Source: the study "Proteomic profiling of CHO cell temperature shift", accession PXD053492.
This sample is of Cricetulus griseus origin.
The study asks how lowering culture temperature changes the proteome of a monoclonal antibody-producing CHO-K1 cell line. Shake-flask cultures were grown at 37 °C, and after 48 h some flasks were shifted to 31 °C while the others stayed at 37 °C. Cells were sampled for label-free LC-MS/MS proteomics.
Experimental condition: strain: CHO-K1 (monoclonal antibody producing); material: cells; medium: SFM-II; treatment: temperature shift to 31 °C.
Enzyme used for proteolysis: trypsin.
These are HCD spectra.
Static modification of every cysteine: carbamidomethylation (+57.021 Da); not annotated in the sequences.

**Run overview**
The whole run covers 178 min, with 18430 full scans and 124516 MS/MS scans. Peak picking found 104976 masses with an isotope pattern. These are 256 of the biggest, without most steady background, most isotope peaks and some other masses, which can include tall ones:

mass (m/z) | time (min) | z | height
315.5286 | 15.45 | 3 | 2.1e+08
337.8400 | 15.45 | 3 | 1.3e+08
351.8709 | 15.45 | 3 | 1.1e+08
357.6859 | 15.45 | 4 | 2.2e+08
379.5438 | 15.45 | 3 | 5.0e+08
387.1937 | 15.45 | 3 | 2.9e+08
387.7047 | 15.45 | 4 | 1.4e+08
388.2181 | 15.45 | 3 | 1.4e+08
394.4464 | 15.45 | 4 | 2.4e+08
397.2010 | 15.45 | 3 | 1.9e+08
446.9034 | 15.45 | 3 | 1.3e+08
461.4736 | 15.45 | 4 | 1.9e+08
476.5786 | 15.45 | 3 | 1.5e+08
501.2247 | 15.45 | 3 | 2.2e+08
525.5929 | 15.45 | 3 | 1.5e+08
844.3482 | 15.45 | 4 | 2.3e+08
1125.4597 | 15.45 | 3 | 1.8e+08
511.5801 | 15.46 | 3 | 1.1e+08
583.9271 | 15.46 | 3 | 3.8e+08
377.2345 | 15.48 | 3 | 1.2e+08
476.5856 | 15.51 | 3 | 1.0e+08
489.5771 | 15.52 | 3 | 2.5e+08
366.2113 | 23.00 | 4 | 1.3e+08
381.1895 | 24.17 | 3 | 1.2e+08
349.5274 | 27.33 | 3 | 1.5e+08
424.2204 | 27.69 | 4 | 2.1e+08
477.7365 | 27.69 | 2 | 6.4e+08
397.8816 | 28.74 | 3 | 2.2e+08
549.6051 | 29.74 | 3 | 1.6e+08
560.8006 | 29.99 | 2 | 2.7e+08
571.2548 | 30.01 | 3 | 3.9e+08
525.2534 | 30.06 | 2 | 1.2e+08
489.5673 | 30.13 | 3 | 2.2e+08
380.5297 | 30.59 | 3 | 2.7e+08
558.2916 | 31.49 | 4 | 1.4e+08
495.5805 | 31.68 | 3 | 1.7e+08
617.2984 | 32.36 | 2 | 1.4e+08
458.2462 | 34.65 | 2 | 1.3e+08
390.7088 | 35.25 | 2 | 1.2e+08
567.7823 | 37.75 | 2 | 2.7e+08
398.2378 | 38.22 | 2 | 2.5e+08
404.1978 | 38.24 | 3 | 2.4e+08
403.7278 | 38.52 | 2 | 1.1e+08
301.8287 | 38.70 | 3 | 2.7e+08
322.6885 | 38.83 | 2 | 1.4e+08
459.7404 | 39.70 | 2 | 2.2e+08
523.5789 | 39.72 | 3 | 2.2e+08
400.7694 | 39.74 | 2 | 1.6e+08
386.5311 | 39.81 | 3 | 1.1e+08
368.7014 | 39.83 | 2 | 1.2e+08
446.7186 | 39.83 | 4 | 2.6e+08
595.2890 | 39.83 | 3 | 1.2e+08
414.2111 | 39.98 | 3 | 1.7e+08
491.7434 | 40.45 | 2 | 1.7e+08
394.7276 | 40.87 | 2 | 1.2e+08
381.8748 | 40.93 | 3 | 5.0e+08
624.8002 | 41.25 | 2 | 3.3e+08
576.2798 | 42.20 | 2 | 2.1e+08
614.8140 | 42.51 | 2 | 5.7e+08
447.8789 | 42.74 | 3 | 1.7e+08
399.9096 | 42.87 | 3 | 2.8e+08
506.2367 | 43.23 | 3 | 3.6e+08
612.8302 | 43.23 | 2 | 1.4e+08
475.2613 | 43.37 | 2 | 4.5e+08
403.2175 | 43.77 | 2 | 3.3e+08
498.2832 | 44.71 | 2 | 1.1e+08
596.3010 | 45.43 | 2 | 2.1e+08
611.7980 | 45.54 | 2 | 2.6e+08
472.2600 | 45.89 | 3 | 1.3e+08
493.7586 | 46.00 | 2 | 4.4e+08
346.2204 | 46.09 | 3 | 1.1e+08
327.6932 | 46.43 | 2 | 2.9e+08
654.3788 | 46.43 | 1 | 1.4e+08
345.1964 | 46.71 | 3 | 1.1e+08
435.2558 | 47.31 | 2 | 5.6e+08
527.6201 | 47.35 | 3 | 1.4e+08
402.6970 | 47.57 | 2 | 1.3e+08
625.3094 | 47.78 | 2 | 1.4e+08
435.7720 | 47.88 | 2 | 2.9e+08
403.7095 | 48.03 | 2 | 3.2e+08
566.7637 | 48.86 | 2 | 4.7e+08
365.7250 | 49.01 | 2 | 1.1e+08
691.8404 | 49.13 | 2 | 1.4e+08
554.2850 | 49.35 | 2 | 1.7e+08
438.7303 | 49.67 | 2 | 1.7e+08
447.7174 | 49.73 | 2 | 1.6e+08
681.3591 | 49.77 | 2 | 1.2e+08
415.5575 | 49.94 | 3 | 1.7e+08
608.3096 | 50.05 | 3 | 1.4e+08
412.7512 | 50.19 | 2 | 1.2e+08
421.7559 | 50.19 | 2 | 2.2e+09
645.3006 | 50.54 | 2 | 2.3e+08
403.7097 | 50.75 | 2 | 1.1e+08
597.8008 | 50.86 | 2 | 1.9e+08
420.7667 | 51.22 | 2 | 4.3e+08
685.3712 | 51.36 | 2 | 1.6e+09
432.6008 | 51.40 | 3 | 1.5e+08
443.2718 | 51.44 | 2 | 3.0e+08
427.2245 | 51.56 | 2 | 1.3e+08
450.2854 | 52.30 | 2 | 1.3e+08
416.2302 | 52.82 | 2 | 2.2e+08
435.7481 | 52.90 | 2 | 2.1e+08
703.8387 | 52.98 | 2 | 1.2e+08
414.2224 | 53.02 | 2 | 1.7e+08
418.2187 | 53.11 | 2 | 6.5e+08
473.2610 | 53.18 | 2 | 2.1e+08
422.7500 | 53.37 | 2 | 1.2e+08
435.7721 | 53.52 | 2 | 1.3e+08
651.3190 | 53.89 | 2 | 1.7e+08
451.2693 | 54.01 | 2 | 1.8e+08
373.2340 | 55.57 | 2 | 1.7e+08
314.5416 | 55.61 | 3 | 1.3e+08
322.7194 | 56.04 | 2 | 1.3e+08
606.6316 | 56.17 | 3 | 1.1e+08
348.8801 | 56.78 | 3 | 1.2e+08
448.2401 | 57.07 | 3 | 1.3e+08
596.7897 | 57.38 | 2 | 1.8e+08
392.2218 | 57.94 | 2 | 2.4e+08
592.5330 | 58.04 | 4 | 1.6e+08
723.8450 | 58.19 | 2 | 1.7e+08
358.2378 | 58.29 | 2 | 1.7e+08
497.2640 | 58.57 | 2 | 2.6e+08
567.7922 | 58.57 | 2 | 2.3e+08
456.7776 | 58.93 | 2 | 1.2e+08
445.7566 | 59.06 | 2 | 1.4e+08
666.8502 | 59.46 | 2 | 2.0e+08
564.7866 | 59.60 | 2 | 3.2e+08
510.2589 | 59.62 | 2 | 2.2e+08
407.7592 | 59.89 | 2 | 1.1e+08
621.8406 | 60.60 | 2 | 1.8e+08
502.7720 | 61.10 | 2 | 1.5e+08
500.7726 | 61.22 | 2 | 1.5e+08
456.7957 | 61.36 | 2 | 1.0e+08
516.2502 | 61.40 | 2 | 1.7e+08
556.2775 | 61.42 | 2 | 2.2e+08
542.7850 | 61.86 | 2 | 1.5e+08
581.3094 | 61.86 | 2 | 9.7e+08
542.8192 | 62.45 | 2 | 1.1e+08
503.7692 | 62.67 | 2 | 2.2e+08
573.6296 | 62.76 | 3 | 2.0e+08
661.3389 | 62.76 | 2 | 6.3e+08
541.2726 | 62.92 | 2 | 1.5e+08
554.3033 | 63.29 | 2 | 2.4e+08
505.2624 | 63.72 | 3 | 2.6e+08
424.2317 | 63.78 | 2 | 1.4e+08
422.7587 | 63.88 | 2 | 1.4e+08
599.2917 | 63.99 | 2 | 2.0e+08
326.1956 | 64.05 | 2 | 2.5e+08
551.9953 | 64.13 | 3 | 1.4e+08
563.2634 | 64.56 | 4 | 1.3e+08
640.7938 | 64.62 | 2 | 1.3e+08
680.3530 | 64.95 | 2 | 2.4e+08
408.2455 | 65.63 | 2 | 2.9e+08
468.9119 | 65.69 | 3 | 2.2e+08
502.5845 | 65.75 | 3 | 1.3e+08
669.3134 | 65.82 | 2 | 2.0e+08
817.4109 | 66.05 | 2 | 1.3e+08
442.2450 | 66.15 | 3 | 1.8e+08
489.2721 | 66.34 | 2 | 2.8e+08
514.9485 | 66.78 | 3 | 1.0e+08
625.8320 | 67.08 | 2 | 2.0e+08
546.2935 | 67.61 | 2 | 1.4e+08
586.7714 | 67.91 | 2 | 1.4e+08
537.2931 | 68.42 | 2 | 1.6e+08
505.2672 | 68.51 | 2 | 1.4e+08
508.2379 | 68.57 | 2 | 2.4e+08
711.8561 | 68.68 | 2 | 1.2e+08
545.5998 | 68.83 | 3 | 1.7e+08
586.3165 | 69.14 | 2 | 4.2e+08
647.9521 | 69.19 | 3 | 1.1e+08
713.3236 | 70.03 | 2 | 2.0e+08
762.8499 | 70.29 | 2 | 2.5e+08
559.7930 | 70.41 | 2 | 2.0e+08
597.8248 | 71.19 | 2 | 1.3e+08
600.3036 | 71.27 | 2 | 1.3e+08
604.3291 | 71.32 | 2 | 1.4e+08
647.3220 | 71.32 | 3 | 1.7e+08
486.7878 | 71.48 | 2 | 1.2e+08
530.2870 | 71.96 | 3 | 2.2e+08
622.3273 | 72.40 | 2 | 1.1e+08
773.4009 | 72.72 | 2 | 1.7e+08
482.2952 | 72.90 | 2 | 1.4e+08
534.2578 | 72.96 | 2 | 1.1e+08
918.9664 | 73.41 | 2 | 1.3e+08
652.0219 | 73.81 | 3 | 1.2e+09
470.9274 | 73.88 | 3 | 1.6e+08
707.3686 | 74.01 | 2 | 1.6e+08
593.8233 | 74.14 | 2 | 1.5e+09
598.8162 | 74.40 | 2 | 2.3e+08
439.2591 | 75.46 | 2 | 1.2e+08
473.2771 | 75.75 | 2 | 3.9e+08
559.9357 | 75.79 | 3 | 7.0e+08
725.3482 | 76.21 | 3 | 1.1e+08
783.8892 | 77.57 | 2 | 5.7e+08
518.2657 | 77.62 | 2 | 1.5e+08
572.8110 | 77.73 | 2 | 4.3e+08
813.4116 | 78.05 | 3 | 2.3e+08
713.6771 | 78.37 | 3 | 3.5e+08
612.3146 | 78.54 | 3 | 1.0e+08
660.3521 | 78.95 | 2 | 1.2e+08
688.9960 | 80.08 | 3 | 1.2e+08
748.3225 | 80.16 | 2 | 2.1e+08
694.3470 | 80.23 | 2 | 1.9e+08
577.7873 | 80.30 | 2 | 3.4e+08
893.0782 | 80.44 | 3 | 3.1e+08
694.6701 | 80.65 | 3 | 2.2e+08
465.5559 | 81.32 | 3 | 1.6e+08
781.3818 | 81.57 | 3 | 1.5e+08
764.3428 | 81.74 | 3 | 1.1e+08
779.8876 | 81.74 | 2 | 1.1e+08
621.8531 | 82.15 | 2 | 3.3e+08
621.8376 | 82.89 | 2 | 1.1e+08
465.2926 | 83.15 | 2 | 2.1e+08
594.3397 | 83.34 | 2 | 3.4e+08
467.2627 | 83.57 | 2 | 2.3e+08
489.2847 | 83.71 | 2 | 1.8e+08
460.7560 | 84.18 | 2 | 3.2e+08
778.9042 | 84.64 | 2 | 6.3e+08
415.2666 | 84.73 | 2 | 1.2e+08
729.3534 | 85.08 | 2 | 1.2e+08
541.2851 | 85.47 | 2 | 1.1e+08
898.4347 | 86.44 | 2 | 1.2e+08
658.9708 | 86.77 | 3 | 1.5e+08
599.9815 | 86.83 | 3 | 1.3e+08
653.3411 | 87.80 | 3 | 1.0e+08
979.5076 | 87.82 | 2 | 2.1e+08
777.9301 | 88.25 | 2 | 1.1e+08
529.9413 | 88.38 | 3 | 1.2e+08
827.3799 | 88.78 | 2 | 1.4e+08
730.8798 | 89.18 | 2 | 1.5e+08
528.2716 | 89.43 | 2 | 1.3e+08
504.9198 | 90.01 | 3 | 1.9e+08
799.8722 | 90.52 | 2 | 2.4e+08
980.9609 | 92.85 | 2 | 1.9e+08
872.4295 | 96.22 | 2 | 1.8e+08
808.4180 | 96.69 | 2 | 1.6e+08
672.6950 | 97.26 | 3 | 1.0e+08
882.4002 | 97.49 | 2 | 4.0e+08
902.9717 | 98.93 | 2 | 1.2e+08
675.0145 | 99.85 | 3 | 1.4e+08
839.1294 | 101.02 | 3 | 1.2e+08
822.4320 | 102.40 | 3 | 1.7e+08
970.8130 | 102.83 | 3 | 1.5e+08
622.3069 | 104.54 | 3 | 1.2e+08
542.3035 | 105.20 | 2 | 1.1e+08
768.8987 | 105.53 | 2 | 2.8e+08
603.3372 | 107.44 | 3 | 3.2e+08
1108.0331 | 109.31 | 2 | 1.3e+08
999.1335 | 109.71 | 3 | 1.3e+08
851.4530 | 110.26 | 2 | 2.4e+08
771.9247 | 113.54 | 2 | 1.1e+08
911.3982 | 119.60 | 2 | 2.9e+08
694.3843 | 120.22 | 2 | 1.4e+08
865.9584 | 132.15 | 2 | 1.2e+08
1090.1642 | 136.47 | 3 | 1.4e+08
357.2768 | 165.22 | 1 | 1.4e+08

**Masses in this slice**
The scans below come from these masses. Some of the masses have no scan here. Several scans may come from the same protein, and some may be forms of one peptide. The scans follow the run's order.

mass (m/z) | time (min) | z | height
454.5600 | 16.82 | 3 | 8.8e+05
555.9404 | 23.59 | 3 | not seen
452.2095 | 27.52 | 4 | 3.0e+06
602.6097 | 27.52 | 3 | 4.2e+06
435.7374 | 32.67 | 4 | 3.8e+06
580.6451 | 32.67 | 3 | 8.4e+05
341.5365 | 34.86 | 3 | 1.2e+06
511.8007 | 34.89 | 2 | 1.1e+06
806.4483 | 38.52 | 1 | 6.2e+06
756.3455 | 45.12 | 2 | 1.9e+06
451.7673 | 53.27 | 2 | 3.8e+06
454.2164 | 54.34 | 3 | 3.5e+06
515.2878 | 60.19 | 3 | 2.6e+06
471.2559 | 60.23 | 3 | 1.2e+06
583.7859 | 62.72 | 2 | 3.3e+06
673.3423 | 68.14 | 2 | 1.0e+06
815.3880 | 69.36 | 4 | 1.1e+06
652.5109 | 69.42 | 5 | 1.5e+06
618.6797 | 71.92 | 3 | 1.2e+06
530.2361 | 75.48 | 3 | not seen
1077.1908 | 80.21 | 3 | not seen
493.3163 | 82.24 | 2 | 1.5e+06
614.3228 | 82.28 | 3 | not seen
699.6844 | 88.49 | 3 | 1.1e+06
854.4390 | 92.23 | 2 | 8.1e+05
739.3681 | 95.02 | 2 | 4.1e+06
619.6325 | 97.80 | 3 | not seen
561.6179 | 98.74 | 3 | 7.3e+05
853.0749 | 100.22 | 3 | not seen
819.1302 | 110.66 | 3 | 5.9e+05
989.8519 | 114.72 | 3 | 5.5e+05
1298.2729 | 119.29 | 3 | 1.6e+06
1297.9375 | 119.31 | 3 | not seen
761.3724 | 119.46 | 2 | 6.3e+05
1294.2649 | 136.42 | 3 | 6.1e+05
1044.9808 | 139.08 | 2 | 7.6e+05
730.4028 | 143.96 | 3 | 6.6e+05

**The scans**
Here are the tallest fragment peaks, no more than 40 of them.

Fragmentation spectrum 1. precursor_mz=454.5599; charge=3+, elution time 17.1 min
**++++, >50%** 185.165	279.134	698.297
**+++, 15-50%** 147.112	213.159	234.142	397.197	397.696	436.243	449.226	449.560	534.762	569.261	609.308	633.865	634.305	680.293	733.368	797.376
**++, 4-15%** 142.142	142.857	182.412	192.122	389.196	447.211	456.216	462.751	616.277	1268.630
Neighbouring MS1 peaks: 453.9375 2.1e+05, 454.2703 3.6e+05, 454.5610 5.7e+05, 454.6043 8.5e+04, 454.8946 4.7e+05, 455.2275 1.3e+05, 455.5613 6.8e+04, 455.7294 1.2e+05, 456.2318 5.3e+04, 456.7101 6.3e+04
Likeliest peptide: unassigned

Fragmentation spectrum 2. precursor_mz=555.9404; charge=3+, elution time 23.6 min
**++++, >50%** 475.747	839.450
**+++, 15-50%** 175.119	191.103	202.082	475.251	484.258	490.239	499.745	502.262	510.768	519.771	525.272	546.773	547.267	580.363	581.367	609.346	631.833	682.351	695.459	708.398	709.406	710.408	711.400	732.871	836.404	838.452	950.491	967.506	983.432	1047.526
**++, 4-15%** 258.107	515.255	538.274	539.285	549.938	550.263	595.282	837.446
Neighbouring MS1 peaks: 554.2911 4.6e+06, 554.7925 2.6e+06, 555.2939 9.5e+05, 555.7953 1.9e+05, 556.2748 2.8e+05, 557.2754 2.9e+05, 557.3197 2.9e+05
Likeliest peptide: SNTTSKPSHLVDAHTA - favoured, 70%
From: Histone-binding protein RBBP7 isoform X2 (Rbbp7, A0A8C2LNG1), if the peptide is right
Peak labels: 191.103 = y2; 475.747 = y9++; 1047.526 = y10; 631.833 = y12++; 682.351 = y13++; 732.871 = y14++; 202.082 = b2; 595.282 = y6-H2O; 515.255 = y10-H2O++; 549.938 = prec-H2O+++; 550.263 = prec-NH3+++

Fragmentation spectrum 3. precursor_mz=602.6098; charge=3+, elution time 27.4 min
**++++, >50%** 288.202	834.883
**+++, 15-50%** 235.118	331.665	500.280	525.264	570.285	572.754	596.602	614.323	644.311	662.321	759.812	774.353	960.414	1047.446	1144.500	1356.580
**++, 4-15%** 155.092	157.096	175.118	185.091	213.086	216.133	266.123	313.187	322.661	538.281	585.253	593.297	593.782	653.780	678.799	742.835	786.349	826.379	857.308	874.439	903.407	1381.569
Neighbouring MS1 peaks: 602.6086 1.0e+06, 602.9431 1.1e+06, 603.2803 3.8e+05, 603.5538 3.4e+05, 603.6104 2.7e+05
Likeliest peptide: HPSKPDPSGECNPDLR - secure, 99%
From: a variant or close relative of Histone-binding protein RBBP7 isoform X2 (Rbbp7, A0A8C2LNG1)
Peak labels: 175.118 = y1; 288.202 = y2; 500.280 = y4; 614.323 = y5; 774.353 = y6; 960.414 = y8; 1047.446 = y9; 1144.500 = y10; 572.754 = y10++; 1356.580 = y12; 678.799 = y12++; 742.835 = y13++; 786.349 = y14++; 834.883 = y15++; 235.118 = b2; 662.321 = b6; 331.665 = b6++; 653.780 = b12++; 759.812 = b14++; 644.311 = b6-H2O; 322.661 = b6-H2O++; 596.602 = prec-H2O+++; 903.407 = prec++; 157.096 = int(PS-CO); 185.091 = int(PS); 213.086 = int(PD); 216.133 = int(SK); 313.187 = int(PSK); 525.264 = int(PSKPD)

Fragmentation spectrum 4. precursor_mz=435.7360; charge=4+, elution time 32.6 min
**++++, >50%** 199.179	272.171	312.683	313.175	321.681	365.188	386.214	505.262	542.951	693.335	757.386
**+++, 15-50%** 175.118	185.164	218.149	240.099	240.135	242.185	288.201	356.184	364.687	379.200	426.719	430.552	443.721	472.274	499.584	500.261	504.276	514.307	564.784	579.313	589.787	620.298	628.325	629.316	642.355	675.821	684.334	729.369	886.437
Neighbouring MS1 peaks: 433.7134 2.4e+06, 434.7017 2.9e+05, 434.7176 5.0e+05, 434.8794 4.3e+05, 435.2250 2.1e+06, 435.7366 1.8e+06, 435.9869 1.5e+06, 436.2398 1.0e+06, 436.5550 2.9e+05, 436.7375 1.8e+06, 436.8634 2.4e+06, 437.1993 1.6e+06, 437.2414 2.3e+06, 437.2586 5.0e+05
Likeliest peptide: LLKEQEIEDQKNPR - secure, 99%
From: Serine palmitoyltransferase 1 (SPTLC1, O54695)
Peak labels: 175.118 = y1; 272.171 = y2; 386.214 = y3; 514.307 = y4; 321.681 = y5++; 757.386 = y6; 379.200 = y6++; 886.437 = y7; 443.721 = y7++; 500.261 = y8++; 564.784 = y9++; 693.335 = y11++; 505.262 = y12+++; 542.951 = y13+++; 313.175 = y5-NH3++; 620.298 = y10-NH3++; 684.334 = y11-H2O++; 199.179 = a2; 242.185 = int(LK)

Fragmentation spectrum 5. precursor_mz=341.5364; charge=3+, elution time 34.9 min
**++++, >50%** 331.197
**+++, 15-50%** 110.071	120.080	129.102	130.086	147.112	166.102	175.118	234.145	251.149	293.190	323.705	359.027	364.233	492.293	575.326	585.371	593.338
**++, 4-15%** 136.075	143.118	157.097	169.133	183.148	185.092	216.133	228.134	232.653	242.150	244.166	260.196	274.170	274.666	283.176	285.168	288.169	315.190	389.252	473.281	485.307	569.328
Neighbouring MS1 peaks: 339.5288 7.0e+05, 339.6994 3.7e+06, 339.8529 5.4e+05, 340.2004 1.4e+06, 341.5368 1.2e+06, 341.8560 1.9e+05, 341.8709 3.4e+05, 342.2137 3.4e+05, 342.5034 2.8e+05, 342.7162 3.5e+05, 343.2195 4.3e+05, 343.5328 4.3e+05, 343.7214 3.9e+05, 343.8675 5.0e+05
Likeliest peptide: LHLQTVPSK - secure, 99%
From: 28S ribosomal protein S24, mitochondrial (I79_011846, G3HM95)
Peak labels: 147.112 = y1; 234.145 = y2; 331.197 = y3; 166.102 = y3++; 251.149 = b2; 364.233 = b3; 492.293 = b4; 593.338 = b5; 129.102 = y1-H2O; 130.086 = y1-NH3; 216.133 = y2-H2O; 157.097 = y3-H2O++; 575.326 = b5-H2O; 288.169 = b5-H2O++; 185.092 = int(PS); 242.150 = int(LQ); 110.071 = immonium H

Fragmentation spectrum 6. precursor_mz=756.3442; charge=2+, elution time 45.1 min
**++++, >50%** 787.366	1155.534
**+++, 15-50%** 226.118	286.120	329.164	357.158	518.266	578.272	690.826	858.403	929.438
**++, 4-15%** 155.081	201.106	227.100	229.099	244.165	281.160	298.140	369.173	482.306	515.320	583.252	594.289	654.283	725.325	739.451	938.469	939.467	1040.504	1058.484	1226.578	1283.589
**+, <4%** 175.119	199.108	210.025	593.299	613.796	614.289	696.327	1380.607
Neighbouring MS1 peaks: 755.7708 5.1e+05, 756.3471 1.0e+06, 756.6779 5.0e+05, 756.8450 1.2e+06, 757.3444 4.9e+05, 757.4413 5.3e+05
Likeliest peptide: MPGAPEAAPGDGAGASR - secure, 99%
From: Rho-associated protein kinase (Rock2, A0A8C2MBP2)
Peak labels: 175.119 = y1; 518.266 = y6; 787.366 = y9; 858.403 = y10; 929.438 = y11; 1058.484 = y12; 1155.534 = y13; 578.272 = y13++; 1226.578 = y14; 613.796 = y14++; 1283.589 = y15; 690.826 = y16++; 229.099 = b2; 286.120 = b3; 357.158 = b4; 583.252 = b6; 654.283 = b7; 725.325 = b8; 201.106 = a2; 329.164 = a4; 155.081 = int(PG); 199.108 = int(PE-CO); 226.118 = int(PGA); 227.100 = int(PE); 298.140 = int(APE); 369.173 = int(APEA)

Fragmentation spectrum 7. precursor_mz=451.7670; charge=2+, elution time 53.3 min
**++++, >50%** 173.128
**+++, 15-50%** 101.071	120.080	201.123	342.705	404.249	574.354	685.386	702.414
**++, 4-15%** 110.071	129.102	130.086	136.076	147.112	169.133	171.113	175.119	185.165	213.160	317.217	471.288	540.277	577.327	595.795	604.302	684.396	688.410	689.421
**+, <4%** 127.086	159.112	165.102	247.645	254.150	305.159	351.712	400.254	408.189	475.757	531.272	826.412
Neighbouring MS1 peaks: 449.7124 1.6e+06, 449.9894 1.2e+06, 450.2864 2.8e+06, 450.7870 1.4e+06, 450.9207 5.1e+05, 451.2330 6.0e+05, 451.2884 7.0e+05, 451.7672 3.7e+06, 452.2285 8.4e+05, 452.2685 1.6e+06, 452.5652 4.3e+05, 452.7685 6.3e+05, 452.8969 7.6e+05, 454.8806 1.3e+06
Likeliest peptide: SLQGISGLK - secure, 99%
From: Serine palmitoyltransferase 1 (SPTLC1, O54695)
Peak labels: 147.112 = y1; 317.217 = y3; 404.249 = y4; 574.354 = y6; 702.414 = y7; 351.712 = y7++; 201.123 = b2; 129.102 = y1-H2O; 130.086 = y1-NH3; 684.396 = y7-H2O; 685.386 = y7-NH3; 342.705 = y7-H2O++; 173.128 = a2; 171.113 = int(GI); 101.071 = immonium Q

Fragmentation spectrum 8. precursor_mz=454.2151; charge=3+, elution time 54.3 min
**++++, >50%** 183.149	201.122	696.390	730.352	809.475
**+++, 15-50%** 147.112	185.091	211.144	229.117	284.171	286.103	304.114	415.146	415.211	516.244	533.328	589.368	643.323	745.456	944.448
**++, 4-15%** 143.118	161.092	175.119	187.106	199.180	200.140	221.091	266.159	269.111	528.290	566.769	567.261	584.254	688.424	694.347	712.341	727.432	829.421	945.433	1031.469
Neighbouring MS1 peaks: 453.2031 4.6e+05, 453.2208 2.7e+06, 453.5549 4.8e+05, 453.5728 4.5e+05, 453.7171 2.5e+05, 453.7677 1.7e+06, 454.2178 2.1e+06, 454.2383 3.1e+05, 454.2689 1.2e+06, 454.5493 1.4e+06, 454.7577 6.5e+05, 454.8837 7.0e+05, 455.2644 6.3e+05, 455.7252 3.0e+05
Likeliest peptide: VETSDVSDLMHK - secure, 99%
From: Proteasome subunit beta (Psmb8, A0A3L7ILB3)
Peak labels: 147.112 = y1; 284.171 = y2; 415.211 = y3; 528.290 = y4; 643.323 = y5; 730.352 = y6; 829.421 = y7; 944.448 = y8; 1031.469 = y9; 516.244 = y9++; 566.769 = y10++; 229.117 = b2; 266.159 = y2-H2O; 712.341 = y6-H2O; 201.122 = a2; 286.103 = int(TSD-H2O); 304.114 = int(TSD)

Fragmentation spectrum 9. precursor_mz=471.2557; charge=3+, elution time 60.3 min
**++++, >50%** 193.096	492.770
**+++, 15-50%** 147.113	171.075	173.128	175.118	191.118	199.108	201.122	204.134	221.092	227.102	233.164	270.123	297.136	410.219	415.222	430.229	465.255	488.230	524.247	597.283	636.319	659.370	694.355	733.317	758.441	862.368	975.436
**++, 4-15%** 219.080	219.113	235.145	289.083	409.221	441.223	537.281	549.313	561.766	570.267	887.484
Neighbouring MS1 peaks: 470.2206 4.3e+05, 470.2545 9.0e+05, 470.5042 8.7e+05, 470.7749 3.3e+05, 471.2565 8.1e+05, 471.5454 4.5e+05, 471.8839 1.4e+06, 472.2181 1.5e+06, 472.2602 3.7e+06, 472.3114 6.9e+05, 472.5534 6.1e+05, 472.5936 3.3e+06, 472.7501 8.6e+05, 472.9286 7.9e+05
Likeliest peptide: QWLPEVTKPEGK - secure, 99%
From: Histone-binding protein RBBP7 isoform X2 (Rbbp7, A0A8C2LNG1)
Peak labels: 147.113 = y1; 204.134 = y2; 430.229 = y4; 659.370 = y6; 758.441 = y7; 887.484 = y8; 492.770 = y9++; 549.313 = y10++; 297.136 = b2-H2O; 410.219 = b3-H2O; 636.319 = b5-H2O; 465.255 = prec-H2O+++

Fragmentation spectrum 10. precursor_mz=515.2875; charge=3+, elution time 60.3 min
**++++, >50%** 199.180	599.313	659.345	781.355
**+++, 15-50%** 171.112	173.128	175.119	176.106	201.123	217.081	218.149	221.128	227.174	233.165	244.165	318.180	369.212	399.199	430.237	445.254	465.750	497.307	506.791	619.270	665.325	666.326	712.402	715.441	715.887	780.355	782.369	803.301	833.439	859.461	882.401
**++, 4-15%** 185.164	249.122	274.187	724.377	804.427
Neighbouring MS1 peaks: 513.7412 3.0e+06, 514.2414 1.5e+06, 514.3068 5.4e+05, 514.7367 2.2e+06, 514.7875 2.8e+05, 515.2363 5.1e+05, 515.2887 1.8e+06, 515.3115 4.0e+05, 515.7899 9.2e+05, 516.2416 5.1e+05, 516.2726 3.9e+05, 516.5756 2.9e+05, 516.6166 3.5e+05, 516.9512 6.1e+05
Likeliest peptide: IISEEEKLTGLSPK - probable, 90%
From: Tyrosine-protein phosphatase non-receptor type (Ptpn2, A0A9J7FEZ5)
Peak labels: 244.165 = y2; 659.345 = y12++; 715.887 = y13++; 227.174 = b2; 199.180 = a2
Likely interfering peptide: GLFISIHDK, 2+, precursor 515.29. Ions: 171.112 = b2; 318.180 = b3; 399.199 = y3; 599.313 = y5; 859.461 = y7

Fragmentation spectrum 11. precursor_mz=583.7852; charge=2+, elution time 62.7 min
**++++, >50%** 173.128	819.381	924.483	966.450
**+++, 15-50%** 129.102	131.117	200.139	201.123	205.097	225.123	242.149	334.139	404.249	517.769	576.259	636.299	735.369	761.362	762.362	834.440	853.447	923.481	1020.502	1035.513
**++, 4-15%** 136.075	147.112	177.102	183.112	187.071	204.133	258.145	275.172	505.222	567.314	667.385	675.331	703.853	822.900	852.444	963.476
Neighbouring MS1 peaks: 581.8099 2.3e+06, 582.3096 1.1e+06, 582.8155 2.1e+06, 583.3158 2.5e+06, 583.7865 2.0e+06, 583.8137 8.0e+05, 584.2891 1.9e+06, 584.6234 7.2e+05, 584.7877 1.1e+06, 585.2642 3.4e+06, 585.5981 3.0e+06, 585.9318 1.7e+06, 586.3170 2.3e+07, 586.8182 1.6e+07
Likeliest peptide: SLFGSVADDQK - secure, 99%
From: Histone-binding protein RBBP7 isoform X2 (Rbbp7, A0A8C2LNG1)
Peak labels: 147.112 = y1; 275.172 = y2; 505.222 = y4; 576.259 = y5; 675.331 = y6; 762.362 = y7; 819.381 = y8; 966.450 = y9; 201.123 = b2; 129.102 = y1-H2O; 258.145 = y2-NH3; 183.112 = b2-H2O; 173.128 = a2; 177.102 = int(FG-CO); 187.071 = int(AD); 205.097 = int(FG)

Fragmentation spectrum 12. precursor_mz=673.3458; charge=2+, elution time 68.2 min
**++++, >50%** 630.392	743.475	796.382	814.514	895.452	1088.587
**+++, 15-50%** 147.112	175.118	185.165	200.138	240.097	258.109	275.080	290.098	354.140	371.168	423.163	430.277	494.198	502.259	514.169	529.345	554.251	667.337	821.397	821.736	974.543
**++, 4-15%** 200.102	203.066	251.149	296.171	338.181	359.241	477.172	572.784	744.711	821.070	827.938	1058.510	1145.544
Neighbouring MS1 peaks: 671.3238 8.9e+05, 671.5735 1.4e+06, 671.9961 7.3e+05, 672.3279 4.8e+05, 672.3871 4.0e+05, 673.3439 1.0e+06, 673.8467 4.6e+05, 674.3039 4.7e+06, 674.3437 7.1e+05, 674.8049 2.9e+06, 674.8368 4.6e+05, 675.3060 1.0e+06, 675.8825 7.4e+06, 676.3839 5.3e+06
Likeliest peptide: EQNCALTVAALR - secure, 99%
From: ubiquitinyl hydrolase 1 (Otud6b, A0A9J7JUP7)
Peak labels: 175.118 = y1; 359.241 = y3; 430.277 = y4; 529.345 = y5; 630.392 = y6; 743.475 = y7; 814.514 = y8; 974.543 = y9; 1088.587 = y10; 258.109 = b2; 240.097 = b2-H2O; 354.140 = b3-H2O; 514.169 = b4-H2O; 275.080 = int(NC)
Likely interfering peptide: SDSYVELSEYR, 2+, precursor 674.30. Ions: 203.066 = b2; 290.098 = b3; 338.181 = y2; 667.337 = y5; 796.382 = y6; 895.452 = y7; 1058.510 = y8; 1145.544 = y9

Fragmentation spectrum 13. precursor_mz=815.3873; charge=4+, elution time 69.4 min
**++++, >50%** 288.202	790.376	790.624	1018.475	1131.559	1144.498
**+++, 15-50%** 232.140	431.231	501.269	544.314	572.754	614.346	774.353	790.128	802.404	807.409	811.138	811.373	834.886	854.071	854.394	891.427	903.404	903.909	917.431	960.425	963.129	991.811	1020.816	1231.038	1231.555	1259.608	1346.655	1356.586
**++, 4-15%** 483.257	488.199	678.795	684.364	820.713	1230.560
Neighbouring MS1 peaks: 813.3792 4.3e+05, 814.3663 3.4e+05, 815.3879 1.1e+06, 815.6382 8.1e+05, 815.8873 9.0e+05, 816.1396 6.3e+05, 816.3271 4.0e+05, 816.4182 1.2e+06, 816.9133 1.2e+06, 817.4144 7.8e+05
Relative to scan 3, this peptide measures about 1452.71 Da heavier. Recurring here: scan 3's y2, y6, y8, y10, y10++, y12, y12++ and y15++.
Likeliest peptide: TPSSDVLVFDYTKHPSKPDPSGECNPDLR - probable, 90%
From: a variant or close relative of Histone-binding protein RBBP7 isoform X2 (Rbbp7, A0A8C2LNG1)
Peak labels: 288.202 = y2; 774.353 = y6; 903.404 = y7; 960.425 = y8; 1144.498 = y10; 572.754 = y10++; 1356.586 = y12; 678.795 = y12++; 834.886 = y15++; 1230.560 = y21++; 820.713 = y21+++; 891.427 = y23+++; 991.811 = y26+++; 1020.816 = y27+++; 790.128 = y28++++; 488.199 = b5; 483.257 = y4-NH3; 811.138 = prec-NH3++++; 790.376 = y28++++ isotope; 790.624 = y28++++ 2nd isotope

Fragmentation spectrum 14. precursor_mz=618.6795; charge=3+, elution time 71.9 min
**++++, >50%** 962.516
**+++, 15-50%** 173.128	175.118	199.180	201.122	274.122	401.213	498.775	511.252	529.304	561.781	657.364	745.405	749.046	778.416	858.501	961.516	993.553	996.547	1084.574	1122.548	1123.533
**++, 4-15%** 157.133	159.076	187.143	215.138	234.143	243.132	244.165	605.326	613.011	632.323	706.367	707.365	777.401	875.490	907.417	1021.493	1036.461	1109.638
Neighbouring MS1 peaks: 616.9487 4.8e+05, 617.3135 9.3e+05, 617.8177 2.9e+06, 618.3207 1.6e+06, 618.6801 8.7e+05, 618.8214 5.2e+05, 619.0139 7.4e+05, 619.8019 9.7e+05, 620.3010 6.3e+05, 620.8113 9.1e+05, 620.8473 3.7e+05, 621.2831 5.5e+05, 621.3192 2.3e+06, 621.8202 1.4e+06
Likeliest peptide: KPFCVILPEIQKPER - secure, 99%
From: Protein transport protein Sec61 subunit alpha isoform X2 (Sec61a1, A0A8C2MAA1)
Peak labels: 175.118 = y1; 401.213 = y3; 529.304 = y4; 657.364 = y5; 996.547 = y8; 498.775 = y8++; 1109.638 = y9; 632.323 = b5; 745.405 = b6; 858.501 = b7; 1084.574 = b9; 613.011 = prec-NH3+++

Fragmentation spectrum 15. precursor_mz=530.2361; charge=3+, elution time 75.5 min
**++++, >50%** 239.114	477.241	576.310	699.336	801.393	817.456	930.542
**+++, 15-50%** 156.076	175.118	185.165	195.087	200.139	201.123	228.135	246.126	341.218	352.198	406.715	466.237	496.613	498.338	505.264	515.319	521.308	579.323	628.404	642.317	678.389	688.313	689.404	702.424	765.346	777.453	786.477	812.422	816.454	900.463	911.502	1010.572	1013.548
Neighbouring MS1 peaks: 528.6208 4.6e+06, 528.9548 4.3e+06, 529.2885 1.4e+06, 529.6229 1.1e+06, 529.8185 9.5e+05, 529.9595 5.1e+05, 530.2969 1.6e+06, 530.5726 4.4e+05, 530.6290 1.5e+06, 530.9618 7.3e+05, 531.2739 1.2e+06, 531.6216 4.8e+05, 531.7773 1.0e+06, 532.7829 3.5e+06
Likeliest peptide: TSGPGELGLEDDENR - probable, 90%
From: Shadow of prion protein (Sprn, A0A8C2LC16)
Peak labels: 175.118 = y1; 642.317 = b7; 699.336 = b8; 812.422 = b9

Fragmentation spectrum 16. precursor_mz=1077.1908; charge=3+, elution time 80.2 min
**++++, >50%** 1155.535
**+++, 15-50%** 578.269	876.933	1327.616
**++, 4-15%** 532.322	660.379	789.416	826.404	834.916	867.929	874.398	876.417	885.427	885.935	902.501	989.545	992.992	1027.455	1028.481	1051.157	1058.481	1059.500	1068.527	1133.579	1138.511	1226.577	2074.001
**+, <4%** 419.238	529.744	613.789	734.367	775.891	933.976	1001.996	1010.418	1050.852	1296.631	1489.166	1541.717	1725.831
Likeliest peptide: unidentified

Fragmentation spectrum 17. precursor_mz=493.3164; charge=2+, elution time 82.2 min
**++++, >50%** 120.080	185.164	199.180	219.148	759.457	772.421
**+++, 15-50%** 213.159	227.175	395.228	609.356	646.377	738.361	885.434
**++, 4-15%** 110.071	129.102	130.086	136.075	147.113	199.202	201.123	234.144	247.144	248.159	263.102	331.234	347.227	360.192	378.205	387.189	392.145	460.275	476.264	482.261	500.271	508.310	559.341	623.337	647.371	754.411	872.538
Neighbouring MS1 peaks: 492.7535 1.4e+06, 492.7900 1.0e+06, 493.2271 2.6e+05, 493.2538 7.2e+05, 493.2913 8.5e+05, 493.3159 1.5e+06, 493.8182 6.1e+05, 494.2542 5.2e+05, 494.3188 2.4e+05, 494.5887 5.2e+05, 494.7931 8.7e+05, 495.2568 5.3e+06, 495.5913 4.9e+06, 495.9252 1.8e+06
Likeliest peptide: IILSVEALK - secure, 99%
From: Protein FAM45A-like protein (H671_3g8956, A0A061IBF8)
Peak labels: 147.113 = y1; 331.234 = y3; 460.275 = y4; 559.341 = y5; 646.377 = y6; 759.457 = y7; 872.538 = y8; 227.175 = b2; 129.102 = y1-H2O; 130.086 = y1-NH3; 199.180 = a2; 387.189 = int(SVEA)
Likely interfering peptide: VFDFELSK, 2+, precursor 492.75. Ions: 234.144 = y2; 247.144 = b2; 347.227 = y3; 623.337 = y5; 738.361 = y6; 885.434 = y7

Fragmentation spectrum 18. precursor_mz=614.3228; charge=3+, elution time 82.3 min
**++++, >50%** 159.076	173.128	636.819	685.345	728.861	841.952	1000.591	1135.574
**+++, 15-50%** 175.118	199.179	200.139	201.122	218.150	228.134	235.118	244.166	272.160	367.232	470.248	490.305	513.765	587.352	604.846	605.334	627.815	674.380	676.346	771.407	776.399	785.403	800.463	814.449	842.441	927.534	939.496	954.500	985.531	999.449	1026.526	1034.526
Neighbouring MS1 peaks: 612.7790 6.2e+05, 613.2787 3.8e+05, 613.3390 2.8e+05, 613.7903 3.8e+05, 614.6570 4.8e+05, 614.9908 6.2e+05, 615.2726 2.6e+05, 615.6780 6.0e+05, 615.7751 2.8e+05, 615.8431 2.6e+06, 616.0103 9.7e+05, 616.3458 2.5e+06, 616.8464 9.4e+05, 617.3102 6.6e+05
Likeliest peptide: SALLSPHTCSISGLLER - secure, 99%
From: N-lysine methyltransferase SETD6 (Setd6, A0A061IAK5)
Peak labels: 175.118 = y1; 587.352 = y5; 674.380 = y6; 1034.526 = y9; 1135.574 = y10; 636.819 = y11++; 685.345 = y12++; 728.861 = y13++; 785.403 = y14++; 841.952 = y15++; 159.076 = b2; 272.160 = b3; 627.815 = b12++; 676.346 = y12-H2O++; 776.399 = y14-H2O++; 367.232 = b4-H2O; 244.166 = a3; 173.128 = int(LS-CO); 201.122 = int(LS); 235.118 = int(PH)

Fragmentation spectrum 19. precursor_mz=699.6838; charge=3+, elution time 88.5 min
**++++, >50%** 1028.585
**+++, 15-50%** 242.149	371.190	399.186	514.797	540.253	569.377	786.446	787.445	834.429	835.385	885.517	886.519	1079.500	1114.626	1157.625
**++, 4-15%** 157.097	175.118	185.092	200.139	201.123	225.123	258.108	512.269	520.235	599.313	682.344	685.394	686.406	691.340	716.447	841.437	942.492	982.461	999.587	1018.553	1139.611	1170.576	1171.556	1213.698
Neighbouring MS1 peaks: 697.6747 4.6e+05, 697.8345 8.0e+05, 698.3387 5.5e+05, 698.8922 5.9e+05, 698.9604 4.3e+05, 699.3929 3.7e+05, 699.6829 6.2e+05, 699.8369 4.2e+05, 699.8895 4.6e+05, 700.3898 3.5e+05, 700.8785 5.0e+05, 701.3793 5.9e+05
Likeliest peptide: TKEIFTNLAPFSEVSGDGGK - probable, 90%
From: Protein FAM45A-like protein (H671_3g8956, A0A061IBF8)
Peak labels: 520.235 = y6; 835.385 = y9; 1079.500 = y11; 540.253 = y11++; 834.429 = b7; 1018.553 = b9

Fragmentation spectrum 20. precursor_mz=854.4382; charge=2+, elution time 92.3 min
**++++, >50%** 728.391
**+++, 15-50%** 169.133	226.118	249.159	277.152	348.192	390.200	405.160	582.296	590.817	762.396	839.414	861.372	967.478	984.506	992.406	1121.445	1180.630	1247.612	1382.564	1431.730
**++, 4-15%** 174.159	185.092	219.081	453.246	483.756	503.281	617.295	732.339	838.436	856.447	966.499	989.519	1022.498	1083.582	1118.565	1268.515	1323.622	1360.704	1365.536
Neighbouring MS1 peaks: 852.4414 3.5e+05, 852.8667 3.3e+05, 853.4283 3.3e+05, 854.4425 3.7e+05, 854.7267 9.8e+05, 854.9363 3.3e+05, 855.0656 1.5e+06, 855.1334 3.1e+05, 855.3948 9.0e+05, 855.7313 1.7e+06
Likeliest peptide: LYALEENLSSELQAK - probable, 90%
From: Rho-associated protein kinase (Rock2, A0A8C2MBP2)
Peak labels: 762.396 = y7; 989.519 = y9; 1118.565 = y10; 1247.612 = y11; 1360.704 = y12; 1431.730 = y13; 277.152 = b2; 348.192 = b3; 249.159 = a2
Likely interfering peptide: DMEKLDEMEFNPVQQPQLNEK, 3+, precursor 854.73. Ions: 390.200 = y3; 503.281 = y4; 617.295 = b5; 728.391 = y6; 856.447 = y7; 984.506 = y8; 992.406 = b8; 1083.582 = y9; 1121.445 = b9; 1180.630 = y10; 1268.515 = b10; 1382.564 = b11

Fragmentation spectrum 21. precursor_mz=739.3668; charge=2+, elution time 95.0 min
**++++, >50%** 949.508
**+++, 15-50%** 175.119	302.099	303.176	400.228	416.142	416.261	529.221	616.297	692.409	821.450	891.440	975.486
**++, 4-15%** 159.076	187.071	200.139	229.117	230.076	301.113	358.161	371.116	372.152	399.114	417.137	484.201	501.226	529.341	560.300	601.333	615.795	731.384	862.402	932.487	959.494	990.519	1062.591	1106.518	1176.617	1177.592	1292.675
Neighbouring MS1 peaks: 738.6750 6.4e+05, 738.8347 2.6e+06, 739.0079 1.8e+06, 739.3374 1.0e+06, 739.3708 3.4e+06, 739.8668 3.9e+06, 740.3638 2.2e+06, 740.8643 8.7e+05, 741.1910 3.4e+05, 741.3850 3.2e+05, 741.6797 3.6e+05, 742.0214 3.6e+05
Likeliest peptide: DADNIQEYLLQR - secure, 99%
From: Aminopeptidase (Npepps, A0A8C2LKI6)
Peak labels: 175.119 = y1; 303.176 = y2; 416.261 = y3; 529.341 = y4; 692.409 = y5; 821.450 = y6; 949.508 = y7; 1062.591 = y8; 187.071 = b2; 302.099 = b3; 416.142 = b4; 529.221 = b5; 932.487 = y7-NH3; 399.114 = b4-NH3; 159.076 = a2; 501.226 = a5; 230.076 = int(DN); 301.113 = int(ADN)

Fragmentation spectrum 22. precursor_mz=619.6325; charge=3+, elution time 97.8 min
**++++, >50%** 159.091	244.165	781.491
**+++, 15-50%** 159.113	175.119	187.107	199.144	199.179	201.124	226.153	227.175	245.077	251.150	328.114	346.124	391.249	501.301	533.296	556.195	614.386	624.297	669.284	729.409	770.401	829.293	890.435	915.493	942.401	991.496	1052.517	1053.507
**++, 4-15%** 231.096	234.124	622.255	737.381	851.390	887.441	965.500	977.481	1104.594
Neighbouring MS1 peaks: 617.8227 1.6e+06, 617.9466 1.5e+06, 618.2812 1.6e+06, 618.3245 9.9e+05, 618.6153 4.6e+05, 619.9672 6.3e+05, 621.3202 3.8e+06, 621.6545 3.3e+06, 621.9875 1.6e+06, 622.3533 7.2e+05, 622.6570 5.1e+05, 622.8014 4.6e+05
Likeliest peptide: SDDHTICLWDISAVPK - secure, 99%
From: a variant or close relative of Histone-binding protein RBBP7 isoform X2 (Rbbp7, A0A8C2LNG1)
Peak labels: 244.165 = y2; 501.301 = y5; 614.386 = y6; 729.409 = y7; 915.493 = y8; 770.401 = y13++; 556.195 = b5; 669.284 = b6; 942.401 = b8; 622.255 = b10++; 226.153 = y2-H2O; 159.091 = immonium W

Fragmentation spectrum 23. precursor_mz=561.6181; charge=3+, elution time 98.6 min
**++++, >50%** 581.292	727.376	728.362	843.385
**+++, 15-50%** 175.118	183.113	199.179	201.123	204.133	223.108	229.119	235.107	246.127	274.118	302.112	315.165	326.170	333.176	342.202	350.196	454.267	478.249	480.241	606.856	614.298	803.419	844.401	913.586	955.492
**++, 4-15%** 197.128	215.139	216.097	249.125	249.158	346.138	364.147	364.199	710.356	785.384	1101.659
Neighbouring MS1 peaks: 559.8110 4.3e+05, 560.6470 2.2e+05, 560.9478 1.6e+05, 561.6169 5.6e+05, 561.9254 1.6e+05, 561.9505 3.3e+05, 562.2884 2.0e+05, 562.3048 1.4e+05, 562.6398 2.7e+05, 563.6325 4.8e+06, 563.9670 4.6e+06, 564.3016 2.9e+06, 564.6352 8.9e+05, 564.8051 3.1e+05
Likeliest peptide: CLKPDLLDFTFEGK - secure, 99%
From: Aminopeptidase (Npepps, A0A8C2LKI6)
Peak labels: 204.133 = y2; 333.176 = y3; 480.241 = y4; 581.292 = y5; 728.362 = y6; 843.385 = y7; 274.118 = b2; 614.298 = b5; 727.376 = b6; 364.199 = b6++; 955.492 = b8; 478.249 = b8++; 315.165 = y3-H2O; 710.356 = b6-NH3; 246.127 = a2; 201.123 = int(DL-CO); 229.119 = int(DL); 249.125 = int(FT); 326.170 = int(PDL); 342.202 = int(DLL); 346.138 = int(DFT-H2O); 364.147 = int(DFT); 454.267 = int(LKPD)

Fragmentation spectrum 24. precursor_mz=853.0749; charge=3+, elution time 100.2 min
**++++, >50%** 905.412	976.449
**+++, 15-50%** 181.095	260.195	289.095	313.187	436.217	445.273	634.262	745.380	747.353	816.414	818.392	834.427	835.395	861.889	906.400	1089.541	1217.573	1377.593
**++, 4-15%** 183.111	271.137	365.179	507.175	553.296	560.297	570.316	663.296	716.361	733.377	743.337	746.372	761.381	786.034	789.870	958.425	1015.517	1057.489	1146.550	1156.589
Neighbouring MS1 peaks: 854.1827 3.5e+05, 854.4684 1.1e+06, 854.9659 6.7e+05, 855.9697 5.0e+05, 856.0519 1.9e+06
Likeliest peptide: not identified

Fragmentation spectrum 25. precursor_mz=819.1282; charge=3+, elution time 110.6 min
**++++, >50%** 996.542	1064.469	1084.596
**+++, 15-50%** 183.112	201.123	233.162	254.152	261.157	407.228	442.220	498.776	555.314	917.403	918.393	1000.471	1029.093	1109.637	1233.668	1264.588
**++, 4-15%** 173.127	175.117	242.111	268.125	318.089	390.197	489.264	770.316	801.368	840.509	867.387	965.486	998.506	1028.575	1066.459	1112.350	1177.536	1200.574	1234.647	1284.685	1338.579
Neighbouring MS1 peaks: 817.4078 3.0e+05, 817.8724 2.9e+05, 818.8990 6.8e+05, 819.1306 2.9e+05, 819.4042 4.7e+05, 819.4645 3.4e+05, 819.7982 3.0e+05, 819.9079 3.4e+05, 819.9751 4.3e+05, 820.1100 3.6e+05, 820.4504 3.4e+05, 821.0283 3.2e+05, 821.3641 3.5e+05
Against scan 14, the neutral mass is about 601.35 Da heavier. Shared peaks include scan 14's y1, y8, y8++ and y9. Shifted by that mass: scan 14's b5 to 1233.668 (b10 here).
Likeliest peptide: FLEVIKPFCVILPEIQKPER - probable, 90%
From: Protein transport protein Sec61 subunit alpha isoform X2 (Sec61a1, A0A8C2MAA1)
Peak labels: 175.117 = y1; 996.542 = y8; 498.776 = y8++; 1109.637 = y9; 555.314 = y9++; 261.157 = b2; 390.197 = b3; 489.264 = b4; 1233.668 = b10; 233.162 = a2
Likely interfering peptide: ISATSIFFESM[+15.9949]PYK, 2+, precursor 818.89. Ions: 201.123 = b2; 407.228 = y3; 917.403 = y7; 1064.469 = y8; 1264.588 = y10

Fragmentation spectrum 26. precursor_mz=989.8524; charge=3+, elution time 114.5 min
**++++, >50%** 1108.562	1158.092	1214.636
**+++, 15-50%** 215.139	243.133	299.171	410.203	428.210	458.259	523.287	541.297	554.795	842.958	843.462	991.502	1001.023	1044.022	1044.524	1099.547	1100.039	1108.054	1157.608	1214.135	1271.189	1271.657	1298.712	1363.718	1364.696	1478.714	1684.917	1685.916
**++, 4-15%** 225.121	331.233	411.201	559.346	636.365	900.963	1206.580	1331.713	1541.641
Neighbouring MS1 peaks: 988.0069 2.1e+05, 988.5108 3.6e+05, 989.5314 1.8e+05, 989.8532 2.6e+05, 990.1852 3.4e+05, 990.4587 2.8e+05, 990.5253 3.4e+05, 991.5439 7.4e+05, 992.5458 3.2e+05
Likeliest peptide: EIGQLIVQSAEDPEKSESQVIQDIALK - probable, 90%
From: Protein FAM45A-like protein (H671_3g8956, A0A061IBF8)
Peak labels: 331.233 = y3; 559.346 = y5; 1684.917 = y15; 842.958 = y15++; 1044.022 = y19++; 1108.054 = y20++; 1157.608 = y21++; 1214.135 = y22++; 243.133 = b2; 428.210 = b4; 541.297 = b5; 991.502 = y18-H2O++; 1099.547 = y20-NH3++; 225.121 = b2-H2O; 410.203 = b4-H2O; 523.287 = b5-H2O; 636.365 = b6-H2O; 215.139 = a2; 299.171 = int(IGQ); 843.462 = y15++ isotope; 1044.524 = y19++ isotope; 1100.039 = y20-NH3++ isotope; 1685.916 = y15 isotope

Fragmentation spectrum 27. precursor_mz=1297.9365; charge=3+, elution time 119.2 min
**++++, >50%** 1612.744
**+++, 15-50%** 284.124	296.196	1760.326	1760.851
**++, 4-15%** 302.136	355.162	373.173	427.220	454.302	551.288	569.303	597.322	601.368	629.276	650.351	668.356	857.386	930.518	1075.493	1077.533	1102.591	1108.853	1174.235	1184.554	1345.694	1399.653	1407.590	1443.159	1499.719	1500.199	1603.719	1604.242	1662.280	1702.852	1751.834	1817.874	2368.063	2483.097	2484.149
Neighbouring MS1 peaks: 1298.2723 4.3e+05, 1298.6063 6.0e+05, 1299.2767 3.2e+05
Likeliest peptide: ETAAPVVPELSSDIDSSNFDDIEDDKGDVETFPIPK - probable, 90%
From: Rho-associated protein kinase (Rock2, A0A8C2MBP2)
Peak labels: 454.302 = y4; 601.368 = y5; 930.518 = y8; 1102.591 = y10; 1345.694 = y12; 1702.852 = y15; 1817.874 = y16; 2368.063 = y21; 1184.554 = y21++; 2483.097 = y22; 1399.653 = y25++; 1443.159 = y26++; 1612.744 = y29++; 1662.280 = y30++; 1760.326 = y32++; 302.136 = b3; 373.173 = b4; 569.303 = b6; 668.356 = b7; 1603.719 = y29-H2O++; 1604.242 = y29-NH3++; 1751.834 = y32-NH3++; 284.124 = b3-H2O; 355.162 = b4-H2O; 551.288 = b6-H2O; 650.351 = b7-H2O; 296.196 = int(PVV); 427.220 = int(PELS); 629.276 = int(PELSSD)

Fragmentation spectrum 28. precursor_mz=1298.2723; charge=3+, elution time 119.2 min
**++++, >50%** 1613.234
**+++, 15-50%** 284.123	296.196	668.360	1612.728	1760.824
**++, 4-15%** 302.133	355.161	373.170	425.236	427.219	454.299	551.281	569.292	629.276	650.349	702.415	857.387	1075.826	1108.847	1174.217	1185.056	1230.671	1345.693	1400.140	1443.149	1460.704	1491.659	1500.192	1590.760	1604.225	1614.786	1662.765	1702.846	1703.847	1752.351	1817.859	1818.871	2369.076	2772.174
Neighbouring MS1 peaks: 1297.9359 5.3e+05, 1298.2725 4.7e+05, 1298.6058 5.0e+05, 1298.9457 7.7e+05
Relative to scan 27, the neutral mass is about 1.01 Da heavier. The peaks in common include that scan's b3, b4, b6, b7, y4, y12, y15 and y16. Moved by the same mass, divided by the ion's charge: scan 27's y21 to 2369.076, y21++ to 1185.056, y25++ to 1400.140, y29++ to 1613.234, y30++ to 1662.765.
Likeliest peptide: ETAAPVVPELSSDIDSSN[+0.9840]FDDIEDDKGDVETFPIPK - favoured, 65%
From: Rho-associated protein kinase (Rock2, A0A8C2MBP2), if the peptide is right
Peak labels: 454.299 = y4; 702.415 = y6; 1230.671 = y11; 1345.693 = y12; 1460.704 = y13; 1702.846 = y15; 1817.859 = y16; 2369.076 = y21; 1185.056 = y21++; 1400.140 = y25++; 1500.192 = y27++; 1613.234 = y29++; 1662.765 = y30++; 1760.824 = y32++; 302.133 = b3; 373.170 = b4; 569.292 = b6; 668.360 = b7; 1491.659 = y27-NH3++; 1604.225 = y29-H2O++; 284.123 = b3-H2O; 355.161 = b4-H2O; 551.281 = b6-H2O; 650.349 = b7-H2O; 296.196 = int(PVV); 425.236 = int(VVPE); 427.219 = int(PELS); 629.276 = int(PELSSD); 1703.847 = y15 isotope; 1818.871 = y16 isotope

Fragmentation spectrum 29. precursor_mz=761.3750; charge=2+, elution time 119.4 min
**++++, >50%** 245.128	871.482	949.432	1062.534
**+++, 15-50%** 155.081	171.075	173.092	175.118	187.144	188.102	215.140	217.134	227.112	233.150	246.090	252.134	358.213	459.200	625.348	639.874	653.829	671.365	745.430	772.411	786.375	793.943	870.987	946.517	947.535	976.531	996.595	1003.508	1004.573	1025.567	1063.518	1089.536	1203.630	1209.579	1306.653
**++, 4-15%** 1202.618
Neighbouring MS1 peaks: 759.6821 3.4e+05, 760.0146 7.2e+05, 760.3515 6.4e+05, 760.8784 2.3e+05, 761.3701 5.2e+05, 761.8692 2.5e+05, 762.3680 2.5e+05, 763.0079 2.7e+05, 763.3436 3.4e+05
Likeliest peptide: NTPFLYDLVMTHA - secure, 99%
From: Histone-binding protein RBBP7 isoform X2 (Rbbp7, A0A8C2LNG1)
Peak labels: 227.112 = y2; 459.200 = y4; 671.365 = y6; 786.375 = y7; 949.432 = y8; 1062.534 = y9; 1209.579 = y10; 1306.653 = y11; 653.829 = y11++; 188.102 = a2; 358.213 = int(PFL)

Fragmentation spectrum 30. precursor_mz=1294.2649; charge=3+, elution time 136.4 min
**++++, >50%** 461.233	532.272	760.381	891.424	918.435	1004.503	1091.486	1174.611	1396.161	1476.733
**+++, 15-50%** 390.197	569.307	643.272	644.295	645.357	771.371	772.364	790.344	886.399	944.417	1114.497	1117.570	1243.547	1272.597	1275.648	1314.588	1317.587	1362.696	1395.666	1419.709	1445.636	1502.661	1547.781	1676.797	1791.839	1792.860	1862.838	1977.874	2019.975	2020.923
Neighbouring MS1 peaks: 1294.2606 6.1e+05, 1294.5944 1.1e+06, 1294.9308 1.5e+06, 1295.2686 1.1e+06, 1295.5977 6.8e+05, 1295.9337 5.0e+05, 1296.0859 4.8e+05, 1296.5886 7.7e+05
Likeliest peptide: MK[+42.0106]PAVDEMFPEGAGPYVDLDEAGGSTGLLMDLAANEK - probable, 95%; else [+42.0106]-MKPAVDEMFPEGAGPYVDLDEAGGSTGLLMDLAANEK - outside chance, 5%
From: COP9 signalosome complex subunit 9 (Cops9, A0A8C2LI56)
Peak labels, taking the likeliest candidate: 390.197 = y3; 461.233 = y4; 532.272 = y5; 645.357 = y6; 760.381 = y7; 891.424 = y8; 1004.503 = y9; 1174.611 = y11; 1275.648 = y12; 1362.696 = y13; 1419.709 = y14; 1476.733 = y15; 1547.781 = y16; 1676.797 = y17; 1791.839 = y18; 2019.975 = y20; 1395.666 = y28++; 569.307 = b5; 944.417 = b8; 1091.486 = b9; 1317.587 = b11; 1445.636 = b13; 1502.661 = b14; 643.272 = int(PAVDEM); 1396.161 = y28++ isotope

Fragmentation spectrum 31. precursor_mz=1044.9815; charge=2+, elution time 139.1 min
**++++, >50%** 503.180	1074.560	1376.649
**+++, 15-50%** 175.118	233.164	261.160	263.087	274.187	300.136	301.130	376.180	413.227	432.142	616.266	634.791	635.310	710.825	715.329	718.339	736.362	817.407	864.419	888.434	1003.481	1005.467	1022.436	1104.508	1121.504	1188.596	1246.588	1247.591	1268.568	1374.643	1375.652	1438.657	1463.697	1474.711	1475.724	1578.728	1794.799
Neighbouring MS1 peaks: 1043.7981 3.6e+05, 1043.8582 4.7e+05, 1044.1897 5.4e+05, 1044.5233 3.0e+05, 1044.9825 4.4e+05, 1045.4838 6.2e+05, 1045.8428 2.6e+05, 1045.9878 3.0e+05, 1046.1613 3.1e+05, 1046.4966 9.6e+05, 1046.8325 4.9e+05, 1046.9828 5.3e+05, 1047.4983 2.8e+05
Likeliest peptide: [+42.0106]-MEEALVEELDDEEQLVR - secure, 99%
From: ubiquitinyl hydrolase 1 (Otud6b, A0A9J7JUP7)
Peak labels: 175.118 = y1; 274.187 = y2; 888.434 = y7; 1003.481 = y8; 1374.643 = y11; 432.142 = b3; 503.180 = b4; 616.266 = b5; 715.329 = b6
Likely interfering peptide: AFADALEVIPMALSENSGMNPIQTMTEVR, 3+, precursor 1045.84. Ions: 718.339 = b7; 736.362 = y6; 817.407 = b8; 864.419 = y7; 1074.560 = y9; 1188.596 = y10; 1463.697 = y13

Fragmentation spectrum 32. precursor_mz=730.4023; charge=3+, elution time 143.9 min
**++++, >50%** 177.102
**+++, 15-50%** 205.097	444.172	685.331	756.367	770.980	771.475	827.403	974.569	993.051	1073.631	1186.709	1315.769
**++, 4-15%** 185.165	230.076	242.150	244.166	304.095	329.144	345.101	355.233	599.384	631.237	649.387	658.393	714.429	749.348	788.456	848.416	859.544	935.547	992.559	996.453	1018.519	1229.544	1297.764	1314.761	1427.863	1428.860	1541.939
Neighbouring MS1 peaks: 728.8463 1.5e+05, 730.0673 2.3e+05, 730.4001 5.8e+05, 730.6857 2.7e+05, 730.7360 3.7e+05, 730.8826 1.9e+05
Likeliest peptide: GFDDNVLLQIVDFLLNKPK at M+1 - favoured, 65%; else GFDDNVLLQ[+0.9840]IVDFLLNKPK - outside chance, 15%; else GFDDN[+0.9840]VLLQIVDFLLNKPK - outside chance, 5%
From: 28S ribosomal protein S30 (H671_2g6881, A0A061IG64)
Peak labels, taking the likeliest candidate: 244.166 = y2; 599.384 = y5; 859.544 = y7; 974.569 = y8; 1073.631 = y9; 1186.709 = y10; 1314.761 = y11; 1427.863 = y12; 714.429 = y12++; 770.980 = y13++; 992.559 = y17++; 205.097 = b2; 355.233 = y3-NH3; 1297.764 = y11-NH3; 649.387 = y11-NH3++; 631.237 = b6-NH3; 177.102 = a2; 230.076 = int(DN); 242.150 = int(LQ); 329.144 = int(DNV); 345.101 = int(DDN); 444.172 = int(DDNV); 771.475 = y13++ isotope; 1315.769 = y11 isotope; 1428.860 = y12 isotope

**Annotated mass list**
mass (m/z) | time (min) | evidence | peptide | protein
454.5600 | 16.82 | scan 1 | unassigned | -
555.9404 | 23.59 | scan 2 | SNTTSKPSHLVDAHTA (uncertain) | Rbbp7, if the peptide is right
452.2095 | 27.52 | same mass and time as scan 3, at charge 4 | HPSKPDPSGECNPDLR | a variant or close relative of Rbbp7
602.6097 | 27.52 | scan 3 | HPSKPDPSGECNPDLR | a variant or close relative of Rbbp7
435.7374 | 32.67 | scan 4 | LLKEQEIEDQKNPR | SPTLC1
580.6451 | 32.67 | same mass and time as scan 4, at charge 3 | LLKEQEIEDQKNPR | SPTLC1
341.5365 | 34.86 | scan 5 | LHLQTVPSK | 28S ribosomal protein S24, mitochondrial (G3HM95)
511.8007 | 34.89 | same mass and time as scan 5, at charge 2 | LHLQTVPSK | 28S ribosomal protein S24, mitochondrial (G3HM95)
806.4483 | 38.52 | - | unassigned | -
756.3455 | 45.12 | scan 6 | MPGAPEAAPGDGAGASR | Rock2
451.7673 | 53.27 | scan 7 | SLQGISGLK | SPTLC1
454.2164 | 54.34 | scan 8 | VETSDVSDLMHK | Psmb8
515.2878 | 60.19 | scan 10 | IISEEEKLTGLSPK | Ptpn2
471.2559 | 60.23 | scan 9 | QWLPEVTKPEGK | Rbbp7
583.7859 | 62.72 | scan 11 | SLFGSVADDQK | Rbbp7
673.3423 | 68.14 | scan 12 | EQNCALTVAALR | Otud6b
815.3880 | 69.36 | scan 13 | TPSSDVLVFDYTKHPSKPDPSGECNPDLR | a variant or close relative of Rbbp7
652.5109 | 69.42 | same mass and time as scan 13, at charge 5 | TPSSDVLVFDYTKHPSKPDPSGECNPDLR | a variant or close relative of Rbbp7
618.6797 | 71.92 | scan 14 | KPFCVILPEIQKPER | Sec61a1
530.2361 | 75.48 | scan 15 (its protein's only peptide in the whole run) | TSGPGELGLEDDENR | Sprn (rests on one peptide)
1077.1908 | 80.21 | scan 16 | unassigned | -
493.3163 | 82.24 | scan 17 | IILSVEALK | Protein FAM45A-like protein (A0A061IBF8)
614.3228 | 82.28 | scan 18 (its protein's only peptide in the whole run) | SALLSPHTCSISGLLER | Setd6 (rests on one peptide)
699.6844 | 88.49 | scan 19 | TKEIFTNLAPFSEVSGDGGK | Protein FAM45A-like protein (A0A061IBF8)
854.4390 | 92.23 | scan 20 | LYALEENLSSELQAK | Rock2
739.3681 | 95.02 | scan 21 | DADNIQEYLLQR | Npepps
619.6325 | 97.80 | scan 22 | SDDHTICLWDISAVPK | a variant or close relative of Rbbp7
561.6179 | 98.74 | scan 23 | CLKPDLLDFTFEGK | Npepps
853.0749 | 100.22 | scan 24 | unassigned | -
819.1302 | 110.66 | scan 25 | FLEVIKPFCVILPEIQKPER | Sec61a1
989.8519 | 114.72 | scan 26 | EIGQLIVQSAEDPEKSESQVIQDIALK | Protein FAM45A-like protein (A0A061IBF8)
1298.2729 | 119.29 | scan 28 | ETAAPVVPELSSDIDSSN[+0.9840]FDDIEDDKGDVETFPIPK (uncertain) | Rock2, if the peptide is right
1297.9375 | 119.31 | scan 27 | ETAAPVVPELSSDIDSSNFDDIEDDKGDVETFPIPK | Rock2
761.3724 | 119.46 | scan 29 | NTPFLYDLVMTHA | Rbbp7
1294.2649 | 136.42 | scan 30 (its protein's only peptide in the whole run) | MK[+42.0106]PAVDEMFPEGAGPYVDLDEAGGSTGLLMDLAANEK (site uncertain) | Cops9 (rests on one peptide)
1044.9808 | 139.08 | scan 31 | [+42.0106]-MEEALVEELDDEEQLVR | Otud6b
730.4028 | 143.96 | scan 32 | GFDDNVLLQIVDFLLNKPK at M+1 (modification uncertain) | 28S ribosomal protein S30 (A0A061IG64)

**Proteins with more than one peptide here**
- Scans 3, 9, 11, 13, 22 and 29: 6 peptides of Histone-binding protein RBBP7 isoform X2 (Rbbp7, A0A8C2LNG1) or of its close relatives. Scan 2 may belong here too.
- Scans 4 and 7: 2 peptides of Serine palmitoyltransferase 1 (SPTLC1, O54695). These scans cover residues 220-233 and 376-384 of its 473 residues.
- Scans 6, 20 and 27: 3 peptides of Rho-associated protein kinase (Rock2, A0A8C2MBP2). These scans cover residues 10-26, 366-401 and 449-463 of its 1388 residues. Scan 28 may belong here too.
- Scans 12 and 31: 2 peptides of ubiquitinyl hydrolase 1 (Otud6b, A0A9J7JUP7). These scans cover residues 1-17 and 169-180 of its 332 residues.
- Scans 14 and 25: 2 peptides of Protein transport protein Sec61 subunit alpha isoform X2 (Sec61a1, A0A8C2MAA1). These scans cover residues 5-24 of its 476 residues.
- Scans 17, 19 and 26: 3 peptides of Protein FAM45A-like protein (H671_3g8956, A0A061IBF8). These scans cover residues 313-368 of its 392 residues.
- Scans 21 and 23: 2 peptides of Aminopeptidase (Npepps, A0A8C2LKI6). These scans cover residues 67-80 and 902-913 of its 920 residues.